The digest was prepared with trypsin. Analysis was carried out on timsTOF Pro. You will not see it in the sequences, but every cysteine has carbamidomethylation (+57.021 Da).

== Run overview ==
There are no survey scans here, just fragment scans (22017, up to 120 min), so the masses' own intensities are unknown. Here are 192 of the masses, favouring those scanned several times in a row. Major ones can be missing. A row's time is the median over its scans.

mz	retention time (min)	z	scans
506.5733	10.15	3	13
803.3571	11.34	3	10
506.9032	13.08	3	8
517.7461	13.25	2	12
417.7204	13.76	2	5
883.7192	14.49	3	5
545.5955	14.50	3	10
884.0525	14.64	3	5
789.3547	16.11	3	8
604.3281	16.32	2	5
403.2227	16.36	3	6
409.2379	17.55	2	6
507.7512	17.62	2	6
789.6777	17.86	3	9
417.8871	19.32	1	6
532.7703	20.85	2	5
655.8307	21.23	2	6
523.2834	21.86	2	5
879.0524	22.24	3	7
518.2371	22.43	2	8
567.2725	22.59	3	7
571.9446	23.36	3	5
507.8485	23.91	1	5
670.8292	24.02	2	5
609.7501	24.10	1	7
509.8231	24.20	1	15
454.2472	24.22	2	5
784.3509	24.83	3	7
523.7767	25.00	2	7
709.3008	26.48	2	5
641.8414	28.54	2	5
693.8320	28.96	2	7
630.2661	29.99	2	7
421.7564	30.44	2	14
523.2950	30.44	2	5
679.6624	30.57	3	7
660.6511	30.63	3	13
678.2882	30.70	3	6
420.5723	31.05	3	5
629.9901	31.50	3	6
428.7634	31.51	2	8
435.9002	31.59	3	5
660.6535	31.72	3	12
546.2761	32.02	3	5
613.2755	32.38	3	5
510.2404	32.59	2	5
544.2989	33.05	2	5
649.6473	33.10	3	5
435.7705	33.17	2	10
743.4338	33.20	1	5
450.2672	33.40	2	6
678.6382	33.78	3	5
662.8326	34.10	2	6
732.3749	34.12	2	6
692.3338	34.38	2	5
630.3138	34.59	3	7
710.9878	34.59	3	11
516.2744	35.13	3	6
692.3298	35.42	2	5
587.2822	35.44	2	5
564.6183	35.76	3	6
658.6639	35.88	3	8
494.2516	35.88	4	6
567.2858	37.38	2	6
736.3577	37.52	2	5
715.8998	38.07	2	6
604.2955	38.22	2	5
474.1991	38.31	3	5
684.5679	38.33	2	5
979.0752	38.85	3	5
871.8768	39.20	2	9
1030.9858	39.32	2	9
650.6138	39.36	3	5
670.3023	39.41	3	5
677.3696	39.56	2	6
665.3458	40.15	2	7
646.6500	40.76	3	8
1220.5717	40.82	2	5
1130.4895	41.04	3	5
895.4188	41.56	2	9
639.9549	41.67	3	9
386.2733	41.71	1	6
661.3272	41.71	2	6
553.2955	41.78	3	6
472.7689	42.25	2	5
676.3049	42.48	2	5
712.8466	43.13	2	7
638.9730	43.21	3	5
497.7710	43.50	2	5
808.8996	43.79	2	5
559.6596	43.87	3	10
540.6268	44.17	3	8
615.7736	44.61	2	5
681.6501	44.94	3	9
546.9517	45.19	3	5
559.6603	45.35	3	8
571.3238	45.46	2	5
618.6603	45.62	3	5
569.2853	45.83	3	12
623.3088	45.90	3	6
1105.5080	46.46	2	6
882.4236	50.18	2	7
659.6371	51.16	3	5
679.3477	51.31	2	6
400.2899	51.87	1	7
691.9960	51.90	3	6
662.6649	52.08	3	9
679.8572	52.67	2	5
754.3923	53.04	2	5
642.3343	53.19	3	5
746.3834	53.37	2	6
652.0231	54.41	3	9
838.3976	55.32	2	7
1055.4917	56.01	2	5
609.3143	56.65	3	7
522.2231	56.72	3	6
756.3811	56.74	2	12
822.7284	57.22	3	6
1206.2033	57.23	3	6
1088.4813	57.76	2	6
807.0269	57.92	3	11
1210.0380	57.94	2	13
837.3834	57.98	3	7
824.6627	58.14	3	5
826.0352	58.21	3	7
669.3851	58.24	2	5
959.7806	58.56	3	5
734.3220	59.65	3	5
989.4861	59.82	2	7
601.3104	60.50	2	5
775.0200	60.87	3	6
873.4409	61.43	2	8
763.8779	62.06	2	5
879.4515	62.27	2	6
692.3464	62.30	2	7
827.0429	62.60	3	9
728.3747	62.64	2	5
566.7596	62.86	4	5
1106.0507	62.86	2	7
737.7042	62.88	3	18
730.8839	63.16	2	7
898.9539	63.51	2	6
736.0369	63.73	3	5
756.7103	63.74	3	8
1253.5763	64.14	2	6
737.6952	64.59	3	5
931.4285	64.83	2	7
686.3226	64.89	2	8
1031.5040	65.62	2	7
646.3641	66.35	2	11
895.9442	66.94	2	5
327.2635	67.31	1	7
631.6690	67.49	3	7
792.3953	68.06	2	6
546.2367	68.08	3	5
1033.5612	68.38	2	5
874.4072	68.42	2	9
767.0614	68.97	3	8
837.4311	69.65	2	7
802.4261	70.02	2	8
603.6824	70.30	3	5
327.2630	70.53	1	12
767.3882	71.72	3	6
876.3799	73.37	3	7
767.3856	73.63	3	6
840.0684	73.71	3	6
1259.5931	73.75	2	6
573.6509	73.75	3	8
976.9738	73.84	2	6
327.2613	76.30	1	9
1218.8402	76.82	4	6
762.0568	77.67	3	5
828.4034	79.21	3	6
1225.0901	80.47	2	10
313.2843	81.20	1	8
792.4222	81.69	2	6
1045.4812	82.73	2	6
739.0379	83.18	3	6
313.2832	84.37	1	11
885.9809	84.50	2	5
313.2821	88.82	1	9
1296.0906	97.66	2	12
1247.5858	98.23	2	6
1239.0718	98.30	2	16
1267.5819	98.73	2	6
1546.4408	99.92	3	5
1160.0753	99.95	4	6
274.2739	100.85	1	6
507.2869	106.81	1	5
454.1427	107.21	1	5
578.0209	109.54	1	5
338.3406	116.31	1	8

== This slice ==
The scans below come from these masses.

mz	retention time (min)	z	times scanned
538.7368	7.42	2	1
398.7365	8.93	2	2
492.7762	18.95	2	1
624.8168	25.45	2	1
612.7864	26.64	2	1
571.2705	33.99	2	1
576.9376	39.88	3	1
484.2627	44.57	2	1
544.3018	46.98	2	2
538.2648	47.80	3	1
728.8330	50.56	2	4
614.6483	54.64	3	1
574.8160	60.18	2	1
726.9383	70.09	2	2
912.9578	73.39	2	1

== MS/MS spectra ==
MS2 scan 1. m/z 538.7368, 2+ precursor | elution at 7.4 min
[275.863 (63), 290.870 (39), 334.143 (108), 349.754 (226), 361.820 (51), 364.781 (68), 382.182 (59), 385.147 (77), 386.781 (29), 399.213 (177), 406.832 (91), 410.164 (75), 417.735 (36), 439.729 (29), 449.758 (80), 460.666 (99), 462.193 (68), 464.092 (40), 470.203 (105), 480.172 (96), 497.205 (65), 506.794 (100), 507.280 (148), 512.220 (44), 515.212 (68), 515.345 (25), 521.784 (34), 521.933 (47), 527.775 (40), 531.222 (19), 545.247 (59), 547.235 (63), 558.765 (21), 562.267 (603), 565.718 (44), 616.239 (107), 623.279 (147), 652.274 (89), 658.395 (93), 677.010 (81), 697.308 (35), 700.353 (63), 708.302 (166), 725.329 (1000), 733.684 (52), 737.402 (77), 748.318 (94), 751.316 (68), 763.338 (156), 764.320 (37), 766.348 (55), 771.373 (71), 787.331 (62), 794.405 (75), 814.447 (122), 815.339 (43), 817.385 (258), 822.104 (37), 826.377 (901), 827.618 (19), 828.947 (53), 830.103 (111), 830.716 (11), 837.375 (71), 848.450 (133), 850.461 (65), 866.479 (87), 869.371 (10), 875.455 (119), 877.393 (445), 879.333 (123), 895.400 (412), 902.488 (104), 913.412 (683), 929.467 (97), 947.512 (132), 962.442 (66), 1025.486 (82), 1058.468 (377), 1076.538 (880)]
Interpreted peaks: 399.213 y3, 562.267 y4, 725.329 y5, 826.377 y6, 913.412 y7, 515.212 b4, 815.339 b6, 382.182 y3-NH3, 545.247 y4-NH3, 708.302 y5-NH3, 895.400 y7-H2O, 334.143 b3-H2O, 497.205 b4-H2O
Peptide call: YSTYYHSR, almost certain

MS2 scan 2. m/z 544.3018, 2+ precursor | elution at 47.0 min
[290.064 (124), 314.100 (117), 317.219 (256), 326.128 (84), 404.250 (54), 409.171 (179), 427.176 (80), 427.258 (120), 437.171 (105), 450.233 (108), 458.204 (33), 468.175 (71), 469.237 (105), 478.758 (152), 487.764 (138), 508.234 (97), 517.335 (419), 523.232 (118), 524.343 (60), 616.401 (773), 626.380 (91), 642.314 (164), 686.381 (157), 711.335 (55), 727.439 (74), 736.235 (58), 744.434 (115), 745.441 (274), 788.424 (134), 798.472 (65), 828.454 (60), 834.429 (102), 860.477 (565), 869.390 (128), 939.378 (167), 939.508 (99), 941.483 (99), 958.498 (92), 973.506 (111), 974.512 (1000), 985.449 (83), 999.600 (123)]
Interpreted peaks: 317.219 y3, 404.250 y4, 517.335 y5, 616.401 y6, 745.441 y7, 860.477 y8, 974.512 y9, 487.764 y9++, 941.483 b9, 727.439 y7-H2O, 478.758 y9-H2O++
Peptide call: LNDEVLSGLK, almost certain

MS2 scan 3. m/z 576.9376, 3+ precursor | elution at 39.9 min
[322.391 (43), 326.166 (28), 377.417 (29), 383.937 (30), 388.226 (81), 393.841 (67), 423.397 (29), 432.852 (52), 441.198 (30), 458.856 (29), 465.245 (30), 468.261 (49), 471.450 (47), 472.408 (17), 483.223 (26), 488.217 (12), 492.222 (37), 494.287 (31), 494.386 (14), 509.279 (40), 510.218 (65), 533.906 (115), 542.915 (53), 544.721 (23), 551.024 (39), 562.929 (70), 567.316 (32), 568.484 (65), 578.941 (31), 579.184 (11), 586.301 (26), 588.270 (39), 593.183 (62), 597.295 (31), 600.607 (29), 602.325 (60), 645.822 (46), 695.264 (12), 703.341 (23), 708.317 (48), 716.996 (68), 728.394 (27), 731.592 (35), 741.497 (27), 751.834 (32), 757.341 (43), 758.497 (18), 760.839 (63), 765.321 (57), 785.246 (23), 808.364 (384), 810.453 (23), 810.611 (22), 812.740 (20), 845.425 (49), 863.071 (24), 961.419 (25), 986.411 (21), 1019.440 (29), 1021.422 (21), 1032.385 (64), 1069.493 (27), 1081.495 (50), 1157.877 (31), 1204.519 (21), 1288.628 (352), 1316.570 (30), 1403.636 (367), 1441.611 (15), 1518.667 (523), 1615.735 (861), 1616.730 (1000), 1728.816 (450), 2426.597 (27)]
Interpreted peaks: 388.226 y3, 602.325 y5, 1019.440 y8, 510.218 y8++, 588.270 y9++, 1288.628 y10, 1403.636 y11, 1518.667 y12, 1615.735 y13, 808.364 y13++, 326.166 b3, 441.198 b4, 597.295 internal-PDDIR, 1616.730 y13 13C
Peptide call: LPDDIRPCCDVVNR, almost certain

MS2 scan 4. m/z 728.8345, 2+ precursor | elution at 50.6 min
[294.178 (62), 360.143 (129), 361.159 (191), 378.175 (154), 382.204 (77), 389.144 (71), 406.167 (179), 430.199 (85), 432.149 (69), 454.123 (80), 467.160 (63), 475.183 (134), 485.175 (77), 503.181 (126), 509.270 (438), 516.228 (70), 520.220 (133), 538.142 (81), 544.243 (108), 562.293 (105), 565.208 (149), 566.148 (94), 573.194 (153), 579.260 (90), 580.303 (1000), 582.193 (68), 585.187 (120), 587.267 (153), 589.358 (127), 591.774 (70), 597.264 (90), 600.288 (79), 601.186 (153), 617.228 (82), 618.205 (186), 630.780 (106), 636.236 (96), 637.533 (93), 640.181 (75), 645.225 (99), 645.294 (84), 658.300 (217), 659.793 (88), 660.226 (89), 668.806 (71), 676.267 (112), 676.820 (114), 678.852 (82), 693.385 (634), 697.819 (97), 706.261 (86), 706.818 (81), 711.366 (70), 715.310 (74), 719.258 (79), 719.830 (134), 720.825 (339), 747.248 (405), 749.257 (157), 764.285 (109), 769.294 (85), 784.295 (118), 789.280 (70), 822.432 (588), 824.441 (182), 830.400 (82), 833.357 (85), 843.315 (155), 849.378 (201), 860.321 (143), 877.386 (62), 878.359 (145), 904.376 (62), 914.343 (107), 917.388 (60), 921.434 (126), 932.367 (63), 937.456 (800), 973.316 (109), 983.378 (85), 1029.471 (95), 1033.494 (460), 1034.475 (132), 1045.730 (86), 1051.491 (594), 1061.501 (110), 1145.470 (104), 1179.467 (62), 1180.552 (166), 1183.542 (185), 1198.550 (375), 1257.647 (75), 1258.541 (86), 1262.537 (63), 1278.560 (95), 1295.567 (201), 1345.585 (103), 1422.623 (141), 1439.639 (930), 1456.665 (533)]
Interpreted peaks: 294.178 y2, 509.270 y4, 580.303 y5, 693.385 y6, 822.432 y7, 937.456 y8, 1051.491 y9, 1198.550 y10, 406.167 b4, 520.220 b5, 764.285 b7, 877.386 b8, 562.293 y5-H2O, 1033.494 y9-H2O, 1034.475 y9-NH3, 1180.552 y10-H2O, 1295.567 y11-NH3, 676.820 y12-NH3++, 389.144 b4-NH3, 503.181 b5-NH3, 617.228 b6-H2O, 618.205 b6-NH3, 747.248 b7-NH3, 860.321 b8-NH3, 1145.470 b11-H2O, 378.175 a4, 719.830 precursor-H2O++, 1456.665 precursor
Peptide call: SGNFNDEIASQFK, almost certain

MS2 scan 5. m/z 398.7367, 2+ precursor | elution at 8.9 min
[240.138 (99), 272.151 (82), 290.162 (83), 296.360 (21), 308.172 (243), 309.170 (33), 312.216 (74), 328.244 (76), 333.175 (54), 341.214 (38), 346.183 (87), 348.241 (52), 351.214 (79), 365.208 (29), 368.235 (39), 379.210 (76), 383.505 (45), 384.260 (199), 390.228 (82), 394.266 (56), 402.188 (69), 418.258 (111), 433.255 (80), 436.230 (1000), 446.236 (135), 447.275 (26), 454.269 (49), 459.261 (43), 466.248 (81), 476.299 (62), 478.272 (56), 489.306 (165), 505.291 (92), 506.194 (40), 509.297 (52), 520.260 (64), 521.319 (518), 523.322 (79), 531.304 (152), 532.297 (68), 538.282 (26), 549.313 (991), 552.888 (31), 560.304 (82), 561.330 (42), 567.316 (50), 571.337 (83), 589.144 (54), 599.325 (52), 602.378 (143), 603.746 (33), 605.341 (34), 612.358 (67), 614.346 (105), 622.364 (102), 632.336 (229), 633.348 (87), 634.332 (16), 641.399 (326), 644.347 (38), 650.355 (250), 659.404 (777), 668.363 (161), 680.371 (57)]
Interpreted peaks: 418.258 y4, 489.306 y5, 602.378 y6, 659.404 y7, 308.172 b3, 379.210 b4, 436.230 b5, 549.313 b6, 650.355 b7, 641.399 y7-H2O, 290.162 b3-H2O, 531.304 b6-H2O, 351.214 a4, 521.319 a6, 622.364 a7, 390.228 precursor-NH3++
Peptide call: HGIAGLTK, almost certain

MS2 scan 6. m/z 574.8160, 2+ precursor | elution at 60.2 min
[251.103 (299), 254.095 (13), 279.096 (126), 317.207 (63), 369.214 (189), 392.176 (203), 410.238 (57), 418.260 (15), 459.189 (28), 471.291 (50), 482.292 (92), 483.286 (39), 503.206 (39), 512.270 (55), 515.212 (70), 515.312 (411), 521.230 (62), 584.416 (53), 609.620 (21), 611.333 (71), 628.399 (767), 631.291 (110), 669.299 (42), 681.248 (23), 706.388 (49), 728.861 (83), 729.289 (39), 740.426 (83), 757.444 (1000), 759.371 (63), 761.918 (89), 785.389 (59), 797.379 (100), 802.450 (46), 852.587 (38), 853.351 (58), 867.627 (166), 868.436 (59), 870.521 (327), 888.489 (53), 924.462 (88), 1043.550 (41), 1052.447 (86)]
Interpreted peaks: 418.260 y4, 515.312 y5, 628.399 y6, 757.444 y7, 870.521 y8, 279.096 b2, 392.176 b3, 521.230 b4, 740.426 y7-NH3, 503.206 b4-H2O, 251.103 a2
Peptide call: DYIELPTAVK, almost certain

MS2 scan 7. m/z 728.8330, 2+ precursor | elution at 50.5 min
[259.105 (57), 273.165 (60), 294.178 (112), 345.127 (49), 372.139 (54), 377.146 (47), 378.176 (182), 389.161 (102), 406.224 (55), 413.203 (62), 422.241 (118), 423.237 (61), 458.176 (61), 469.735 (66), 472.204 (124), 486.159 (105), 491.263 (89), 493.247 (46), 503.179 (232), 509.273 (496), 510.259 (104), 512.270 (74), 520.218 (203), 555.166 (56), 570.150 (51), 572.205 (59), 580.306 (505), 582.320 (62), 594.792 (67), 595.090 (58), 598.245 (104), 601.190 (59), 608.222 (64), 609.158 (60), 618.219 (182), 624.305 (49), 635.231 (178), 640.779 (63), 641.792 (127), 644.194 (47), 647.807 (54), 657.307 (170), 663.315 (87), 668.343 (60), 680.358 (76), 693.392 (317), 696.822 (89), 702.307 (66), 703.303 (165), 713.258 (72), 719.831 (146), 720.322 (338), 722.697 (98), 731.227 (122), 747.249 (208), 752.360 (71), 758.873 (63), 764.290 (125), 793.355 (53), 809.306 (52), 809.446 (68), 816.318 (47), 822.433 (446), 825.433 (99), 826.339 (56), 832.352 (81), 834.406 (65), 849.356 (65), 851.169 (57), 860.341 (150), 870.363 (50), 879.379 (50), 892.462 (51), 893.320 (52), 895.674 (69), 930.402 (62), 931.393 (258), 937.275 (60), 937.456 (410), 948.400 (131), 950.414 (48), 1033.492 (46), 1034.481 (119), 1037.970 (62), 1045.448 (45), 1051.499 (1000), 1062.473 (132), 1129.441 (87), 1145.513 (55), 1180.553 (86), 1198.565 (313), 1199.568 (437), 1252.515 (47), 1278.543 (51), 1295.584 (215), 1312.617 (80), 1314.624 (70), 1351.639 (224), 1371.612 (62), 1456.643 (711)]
The same precursor as scan 4 and at about the same time. Shared peaks include that scan's y2, y4, y5, y6, y7, y8, y9 and y10.
Interpreted peaks: 294.178 y2, 422.241 y3, 509.273 y4, 580.306 y5, 693.392 y6, 822.433 y7, 937.456 y8, 1051.499 y9, 1198.565 y10, 1312.617 y11, 259.105 b3, 520.218 b5, 635.231 b6, 764.290 b7, 948.400 b9, 491.263 y4-H2O, 1033.492 y9-H2O, 1034.481 y9-NH3, 1180.553 y10-H2O, 1295.584 y11-NH3, 647.807 y11-H2O++, 1351.639 y12-H2O, 503.179 b5-NH3, 618.219 b6-NH3, 747.249 b7-NH3, 860.341 b8-NH3, 930.402 b9-H2O, 931.393 b9-NH3, 719.831 precursor-H2O++, 720.322 precursor-NH3++, 377.146 internal-FND, 472.204 internal-NDEI, 1199.568 y10 13C
Peptide call: SGNFNDEIASQFK, almost certain

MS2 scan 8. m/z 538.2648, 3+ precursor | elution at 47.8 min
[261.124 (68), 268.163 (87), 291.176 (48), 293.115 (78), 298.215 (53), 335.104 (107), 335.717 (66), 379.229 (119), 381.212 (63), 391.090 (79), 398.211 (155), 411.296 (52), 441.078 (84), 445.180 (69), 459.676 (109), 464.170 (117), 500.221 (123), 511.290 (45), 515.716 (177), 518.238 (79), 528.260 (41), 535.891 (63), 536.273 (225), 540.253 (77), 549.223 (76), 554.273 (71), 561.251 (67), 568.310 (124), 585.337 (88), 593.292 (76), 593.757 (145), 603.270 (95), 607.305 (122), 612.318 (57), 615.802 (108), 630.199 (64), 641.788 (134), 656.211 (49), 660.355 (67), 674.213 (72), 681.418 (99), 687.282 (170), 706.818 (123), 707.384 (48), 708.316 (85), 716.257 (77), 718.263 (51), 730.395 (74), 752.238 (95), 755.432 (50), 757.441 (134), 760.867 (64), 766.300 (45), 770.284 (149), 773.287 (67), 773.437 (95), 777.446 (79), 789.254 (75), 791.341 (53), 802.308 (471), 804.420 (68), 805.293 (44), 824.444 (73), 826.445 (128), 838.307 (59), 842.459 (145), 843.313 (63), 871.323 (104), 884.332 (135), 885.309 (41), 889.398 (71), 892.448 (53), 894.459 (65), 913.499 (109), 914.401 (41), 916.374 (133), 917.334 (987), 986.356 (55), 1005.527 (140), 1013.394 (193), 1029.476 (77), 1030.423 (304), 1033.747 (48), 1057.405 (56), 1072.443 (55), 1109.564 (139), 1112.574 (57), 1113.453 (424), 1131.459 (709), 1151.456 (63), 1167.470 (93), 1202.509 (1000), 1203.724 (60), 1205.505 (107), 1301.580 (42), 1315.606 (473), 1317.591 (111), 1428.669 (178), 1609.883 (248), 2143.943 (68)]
Interpreted peaks: 398.211 y3, 687.282 y5, 802.308 y6, 917.334 y7, 1030.423 y8, 515.716 y8++, 1131.459 y9, 1202.509 y10, 1315.606 y11, 1428.669 y12, 298.215 b3, 411.296 b4, 1013.394 y8-NH3, 1113.453 y9-H2O, 391.090 internal-DDC
Peptide call: ALIIATLDDCEHNK, almost certain

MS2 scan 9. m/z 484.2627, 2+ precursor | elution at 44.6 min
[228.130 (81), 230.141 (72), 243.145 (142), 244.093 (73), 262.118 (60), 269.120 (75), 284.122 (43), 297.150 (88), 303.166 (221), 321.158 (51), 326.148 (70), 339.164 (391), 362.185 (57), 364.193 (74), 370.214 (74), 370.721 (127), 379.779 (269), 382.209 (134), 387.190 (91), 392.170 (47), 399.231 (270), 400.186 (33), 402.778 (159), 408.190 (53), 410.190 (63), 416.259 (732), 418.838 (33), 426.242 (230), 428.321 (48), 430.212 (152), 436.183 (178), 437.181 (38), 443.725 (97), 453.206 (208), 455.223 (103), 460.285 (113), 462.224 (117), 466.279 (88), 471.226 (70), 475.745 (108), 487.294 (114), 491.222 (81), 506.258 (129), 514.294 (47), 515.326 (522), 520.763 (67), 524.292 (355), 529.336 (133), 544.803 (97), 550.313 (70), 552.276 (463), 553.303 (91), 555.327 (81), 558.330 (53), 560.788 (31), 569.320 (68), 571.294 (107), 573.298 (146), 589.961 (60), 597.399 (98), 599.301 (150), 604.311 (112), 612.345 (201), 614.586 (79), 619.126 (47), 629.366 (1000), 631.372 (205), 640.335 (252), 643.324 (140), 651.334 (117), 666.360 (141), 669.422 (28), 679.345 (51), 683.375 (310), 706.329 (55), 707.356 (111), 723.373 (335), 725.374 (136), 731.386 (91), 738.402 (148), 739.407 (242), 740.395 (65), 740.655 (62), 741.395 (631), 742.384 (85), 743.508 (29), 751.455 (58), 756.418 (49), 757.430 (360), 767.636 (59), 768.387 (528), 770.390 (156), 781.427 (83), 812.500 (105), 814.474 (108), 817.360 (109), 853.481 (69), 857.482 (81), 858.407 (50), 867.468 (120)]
Interpreted peaks: 416.259 y3, 515.326 y4, 629.366 y5, 757.430 y6, 339.164 b3, 453.206 b4, 552.276 b5, 399.231 y3-NH3, 612.345 y5-NH3, 740.395 y6-NH3, 436.183 b4-NH3
Peptide call: [-17.0265]-QVQNVLQR, highly likely

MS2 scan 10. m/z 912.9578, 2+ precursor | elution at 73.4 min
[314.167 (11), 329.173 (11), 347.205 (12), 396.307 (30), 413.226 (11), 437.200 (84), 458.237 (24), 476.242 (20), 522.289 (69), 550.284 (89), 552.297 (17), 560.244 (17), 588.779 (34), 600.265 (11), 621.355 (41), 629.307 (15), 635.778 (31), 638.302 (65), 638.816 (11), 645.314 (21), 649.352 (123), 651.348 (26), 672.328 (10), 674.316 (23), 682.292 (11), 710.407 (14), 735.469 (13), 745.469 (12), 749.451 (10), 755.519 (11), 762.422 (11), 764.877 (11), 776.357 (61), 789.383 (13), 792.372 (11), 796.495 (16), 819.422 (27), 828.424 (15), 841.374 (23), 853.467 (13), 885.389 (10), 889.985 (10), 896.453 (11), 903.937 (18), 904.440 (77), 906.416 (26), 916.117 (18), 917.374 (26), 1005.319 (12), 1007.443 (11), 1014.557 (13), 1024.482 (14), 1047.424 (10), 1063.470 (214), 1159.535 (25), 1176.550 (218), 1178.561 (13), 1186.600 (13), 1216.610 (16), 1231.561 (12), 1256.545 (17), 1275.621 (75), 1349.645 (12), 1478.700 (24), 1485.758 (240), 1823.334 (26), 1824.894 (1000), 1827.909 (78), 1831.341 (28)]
Interpreted peaks: 347.205 y3, 476.242 y4, 776.357 y6, 1063.470 y9, 1176.550 y10, 588.779 y10++, 1275.621 y11, 1485.758 y13, 437.200 b4, 550.284 b5, 649.352 b6, 762.422 b7, 1186.600 b11, 1349.645 b12, 1478.700 b13, 458.237 y4-H2O, 1159.535 y10-NH3, 629.307 y11-H2O++, 792.372 y14-NH3++, 522.289 a5, 621.355 a6, 903.937 precursor-H2O++, 904.440 precursor-NH3++, 1824.894 precursor
Peptide call: [-17.0265]-QLDPLVIGTEHYETAR, almost certain

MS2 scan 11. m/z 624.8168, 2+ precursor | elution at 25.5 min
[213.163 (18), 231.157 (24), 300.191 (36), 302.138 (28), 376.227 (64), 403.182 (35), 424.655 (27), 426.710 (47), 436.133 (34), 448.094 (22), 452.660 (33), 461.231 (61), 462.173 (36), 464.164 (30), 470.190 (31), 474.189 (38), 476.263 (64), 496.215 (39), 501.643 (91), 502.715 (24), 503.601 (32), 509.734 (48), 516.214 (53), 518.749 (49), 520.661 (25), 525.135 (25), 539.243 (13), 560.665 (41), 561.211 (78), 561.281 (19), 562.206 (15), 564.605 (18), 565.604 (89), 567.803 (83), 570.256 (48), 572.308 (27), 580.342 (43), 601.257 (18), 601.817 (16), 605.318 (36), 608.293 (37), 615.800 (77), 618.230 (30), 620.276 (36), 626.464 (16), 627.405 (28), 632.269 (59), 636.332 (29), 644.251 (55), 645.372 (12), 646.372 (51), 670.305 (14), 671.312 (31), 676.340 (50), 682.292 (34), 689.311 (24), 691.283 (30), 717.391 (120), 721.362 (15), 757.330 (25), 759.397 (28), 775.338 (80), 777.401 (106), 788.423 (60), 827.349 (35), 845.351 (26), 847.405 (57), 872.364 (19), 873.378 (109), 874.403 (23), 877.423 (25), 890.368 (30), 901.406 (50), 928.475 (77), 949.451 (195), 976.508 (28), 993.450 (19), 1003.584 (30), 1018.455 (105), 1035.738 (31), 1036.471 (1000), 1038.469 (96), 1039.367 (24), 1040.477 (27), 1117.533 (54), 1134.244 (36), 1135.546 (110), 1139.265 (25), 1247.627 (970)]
Interpreted peaks: 476.263 y4, 605.318 y5, 676.340 y6, 777.401 y7, 949.451 y9, 1036.471 y10, 518.749 y10++, 1135.546 y11, 213.163 b2, 300.191 b3, 874.403 b9, 759.397 y7-H2O, 1018.455 y10-H2O, 509.734 y10-H2O++, 1117.533 y11-H2O, 403.182 internal-TAET
Peptide call: IVSGDTAETLDK, almost certain

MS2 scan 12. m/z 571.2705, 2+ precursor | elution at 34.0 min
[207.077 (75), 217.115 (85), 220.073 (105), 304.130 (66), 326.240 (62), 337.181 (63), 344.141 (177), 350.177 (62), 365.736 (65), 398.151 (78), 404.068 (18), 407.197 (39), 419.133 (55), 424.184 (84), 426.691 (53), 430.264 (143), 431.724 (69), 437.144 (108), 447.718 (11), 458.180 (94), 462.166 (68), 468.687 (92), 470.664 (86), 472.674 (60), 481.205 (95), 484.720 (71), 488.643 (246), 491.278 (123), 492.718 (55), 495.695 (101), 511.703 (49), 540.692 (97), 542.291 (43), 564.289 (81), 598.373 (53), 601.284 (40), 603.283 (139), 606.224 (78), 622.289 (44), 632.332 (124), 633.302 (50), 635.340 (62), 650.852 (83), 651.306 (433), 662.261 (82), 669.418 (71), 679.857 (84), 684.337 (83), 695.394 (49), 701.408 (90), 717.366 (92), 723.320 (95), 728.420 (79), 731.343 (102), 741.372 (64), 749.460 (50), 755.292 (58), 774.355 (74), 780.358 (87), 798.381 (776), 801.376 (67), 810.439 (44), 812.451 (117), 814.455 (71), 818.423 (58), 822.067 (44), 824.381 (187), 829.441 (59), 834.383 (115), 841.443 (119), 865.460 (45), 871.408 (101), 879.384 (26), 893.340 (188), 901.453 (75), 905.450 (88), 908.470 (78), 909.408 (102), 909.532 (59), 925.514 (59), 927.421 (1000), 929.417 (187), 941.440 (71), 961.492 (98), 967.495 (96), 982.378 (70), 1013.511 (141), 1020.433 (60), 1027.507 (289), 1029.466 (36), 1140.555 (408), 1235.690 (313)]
Interpreted peaks: none
Peptide call: unidentified

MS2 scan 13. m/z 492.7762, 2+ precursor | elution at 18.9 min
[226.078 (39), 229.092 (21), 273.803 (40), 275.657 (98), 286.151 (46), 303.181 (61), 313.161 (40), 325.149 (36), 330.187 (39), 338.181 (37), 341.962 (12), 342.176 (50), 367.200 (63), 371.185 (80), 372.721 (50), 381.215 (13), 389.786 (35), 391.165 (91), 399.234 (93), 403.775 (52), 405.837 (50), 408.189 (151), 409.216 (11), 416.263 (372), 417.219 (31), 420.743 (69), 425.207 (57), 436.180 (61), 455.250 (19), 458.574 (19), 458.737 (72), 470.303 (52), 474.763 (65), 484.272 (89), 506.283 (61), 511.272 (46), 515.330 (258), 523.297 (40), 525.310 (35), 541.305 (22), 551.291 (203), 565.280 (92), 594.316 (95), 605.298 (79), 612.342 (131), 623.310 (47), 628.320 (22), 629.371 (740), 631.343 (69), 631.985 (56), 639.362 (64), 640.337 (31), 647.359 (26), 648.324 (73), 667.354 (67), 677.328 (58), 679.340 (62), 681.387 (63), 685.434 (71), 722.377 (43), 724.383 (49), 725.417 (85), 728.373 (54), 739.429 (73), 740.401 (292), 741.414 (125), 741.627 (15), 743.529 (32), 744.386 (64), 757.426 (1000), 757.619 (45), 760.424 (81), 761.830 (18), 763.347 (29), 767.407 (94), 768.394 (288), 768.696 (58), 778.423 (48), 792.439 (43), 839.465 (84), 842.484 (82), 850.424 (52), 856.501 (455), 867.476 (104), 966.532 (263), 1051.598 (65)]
Against scan 9, the neutral mass is about 17.03 Da heavier. The peaks in common include scan 9's y3, y4, y5 and y6.
Interpreted peaks: 303.181 y2, 416.263 y3, 515.330 y4, 629.371 y5, 757.426 y6, 856.501 y7, 286.151 y2-NH3, 399.234 y3-NH3, 612.342 y5-NH3, 740.401 y6-NH3, 839.465 y7-NH3, 338.181 b3-H2O, 551.291 b5-H2O, 792.439 b7-H2O, 484.272 precursor-NH3++, 342.176 internal-VQN
Peptide call: QVQNVLQR, almost certain

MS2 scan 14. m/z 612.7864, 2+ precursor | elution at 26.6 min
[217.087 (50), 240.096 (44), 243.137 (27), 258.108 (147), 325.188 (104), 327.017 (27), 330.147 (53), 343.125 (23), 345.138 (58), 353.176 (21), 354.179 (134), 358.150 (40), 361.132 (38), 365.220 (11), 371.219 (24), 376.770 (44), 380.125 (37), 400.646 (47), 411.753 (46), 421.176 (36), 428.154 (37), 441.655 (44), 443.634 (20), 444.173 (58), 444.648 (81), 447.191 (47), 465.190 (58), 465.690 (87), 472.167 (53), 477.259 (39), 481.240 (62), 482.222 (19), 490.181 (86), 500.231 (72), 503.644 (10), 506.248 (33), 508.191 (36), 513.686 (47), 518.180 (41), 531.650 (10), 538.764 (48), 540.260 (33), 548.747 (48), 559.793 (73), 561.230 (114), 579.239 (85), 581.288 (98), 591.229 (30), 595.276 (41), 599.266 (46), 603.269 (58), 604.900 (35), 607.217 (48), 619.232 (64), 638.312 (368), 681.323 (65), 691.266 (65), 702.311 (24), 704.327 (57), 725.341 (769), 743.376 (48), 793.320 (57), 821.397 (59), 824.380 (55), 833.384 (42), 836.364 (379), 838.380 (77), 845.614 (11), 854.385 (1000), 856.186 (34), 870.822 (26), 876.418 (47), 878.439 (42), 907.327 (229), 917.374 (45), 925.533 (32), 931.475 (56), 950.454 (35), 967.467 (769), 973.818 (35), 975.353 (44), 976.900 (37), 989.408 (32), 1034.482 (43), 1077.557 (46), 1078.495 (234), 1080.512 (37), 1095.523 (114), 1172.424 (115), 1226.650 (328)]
Interpreted peaks: 365.220 y3, 581.288 y5, 638.312 y6, 725.341 y7, 854.385 y8, 967.467 y9, 1095.523 y10, 258.108 b2, 500.231 b4, 836.364 y8-H2O, 1078.495 y10-NH3, 240.096 b2-H2O, 353.176 b3-H2O, 482.222 b4-H2O, 989.408 b9-H2O, 361.132 internal-SGTD
Peptide call: EQIESGTDFAK, almost certain

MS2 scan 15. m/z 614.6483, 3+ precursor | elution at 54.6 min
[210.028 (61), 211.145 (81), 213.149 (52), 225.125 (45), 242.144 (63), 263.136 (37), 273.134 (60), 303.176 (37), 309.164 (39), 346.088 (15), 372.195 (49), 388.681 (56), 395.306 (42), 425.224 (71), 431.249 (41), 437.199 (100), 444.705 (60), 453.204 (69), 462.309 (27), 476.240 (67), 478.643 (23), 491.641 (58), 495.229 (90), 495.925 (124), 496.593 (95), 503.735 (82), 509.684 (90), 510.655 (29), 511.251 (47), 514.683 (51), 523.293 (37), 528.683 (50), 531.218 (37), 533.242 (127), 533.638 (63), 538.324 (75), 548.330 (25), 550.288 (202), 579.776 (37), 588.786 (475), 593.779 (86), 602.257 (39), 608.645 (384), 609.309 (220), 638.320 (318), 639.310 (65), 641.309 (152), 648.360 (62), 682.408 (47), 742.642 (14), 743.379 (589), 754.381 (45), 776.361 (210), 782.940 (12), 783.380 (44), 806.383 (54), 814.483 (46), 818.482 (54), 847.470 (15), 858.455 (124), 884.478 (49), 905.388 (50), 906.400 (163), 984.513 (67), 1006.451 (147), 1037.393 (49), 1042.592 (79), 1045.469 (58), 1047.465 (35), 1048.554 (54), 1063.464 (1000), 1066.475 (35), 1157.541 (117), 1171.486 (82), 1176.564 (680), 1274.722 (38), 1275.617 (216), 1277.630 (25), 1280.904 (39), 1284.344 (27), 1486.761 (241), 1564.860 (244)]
Against scan 10, this peptide measures about 17.02 Da heavier. The peaks in common include scan 10's y4, y6, y9, y10, y10++ and y11.
Interpreted peaks: 476.240 y4, 639.310 y5, 776.361 y6, 388.681 y6++, 905.388 y7, 453.204 y7++, 1006.451 y8, 503.735 y8++, 1063.464 y9, 1176.564 y10, 588.786 y10++, 1275.617 y11, 638.320 y11++, 743.379 y13++, 495.925 y13+++, 242.144 b2, 495.229 y8-NH3++, 1045.469 y9-H2O, 579.776 y10-H2O++, 225.125 b2-NH3, 437.199 b4-NH3, 550.288 b5-NH3, 648.360 b6-H2O, 818.482 b8-H2O, 1048.554 b10-H2O, 608.645 precursor-H2O+++, 531.218 internal-TEHY
Peptide call: QLDPLVIGTEHYETAR, almost certain

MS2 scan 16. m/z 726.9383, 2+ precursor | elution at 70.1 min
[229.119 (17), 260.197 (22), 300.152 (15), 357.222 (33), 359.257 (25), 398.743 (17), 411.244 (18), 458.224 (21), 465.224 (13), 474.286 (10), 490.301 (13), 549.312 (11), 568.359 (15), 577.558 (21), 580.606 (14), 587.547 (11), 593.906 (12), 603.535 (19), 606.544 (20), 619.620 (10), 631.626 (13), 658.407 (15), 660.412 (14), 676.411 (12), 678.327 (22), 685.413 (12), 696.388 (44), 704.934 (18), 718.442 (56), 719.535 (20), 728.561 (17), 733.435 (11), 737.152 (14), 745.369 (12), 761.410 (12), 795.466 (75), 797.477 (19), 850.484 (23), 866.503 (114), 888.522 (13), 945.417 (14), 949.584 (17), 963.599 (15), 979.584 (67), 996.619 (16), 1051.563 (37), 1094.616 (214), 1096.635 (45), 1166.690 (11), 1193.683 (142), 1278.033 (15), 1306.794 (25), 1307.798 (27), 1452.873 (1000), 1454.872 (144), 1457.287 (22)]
Interpreted peaks: 260.197 y2, 359.257 y3, 474.286 y4, 658.407 y6, 1096.635 y10, 676.411 y12++, 357.222 b3, 696.388 b6, 795.466 b7, 866.503 b8, 979.584 b9, 490.301 b9++, 1094.616 b10, 1193.683 b11, 1452.873 precursor, 300.152 internal-EVA
Peptide call: TVRPIEVAIDVLK, almost certain

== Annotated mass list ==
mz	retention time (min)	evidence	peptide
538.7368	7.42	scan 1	YSTYYHSR
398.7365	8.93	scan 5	HGIAGLTK
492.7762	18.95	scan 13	QVQNVLQR
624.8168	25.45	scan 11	IVSGDTAETLDK
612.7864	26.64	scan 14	EQIESGTDFAK
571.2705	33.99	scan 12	unknown
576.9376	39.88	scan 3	LPDDIRPCCDVVNR
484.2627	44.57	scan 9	[-17.0265]-QVQNVLQR
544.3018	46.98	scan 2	LNDEVLSGLK
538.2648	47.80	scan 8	ALIIATLDDCEHNK
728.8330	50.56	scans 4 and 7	SGNFNDEIASQFK
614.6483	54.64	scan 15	QLDPLVIGTEHYETAR
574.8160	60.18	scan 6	DYIELPTAVK
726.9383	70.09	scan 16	TVRPIEVAIDVLK
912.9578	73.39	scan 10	[-17.0265]-QLDPLVIGTEHYETAR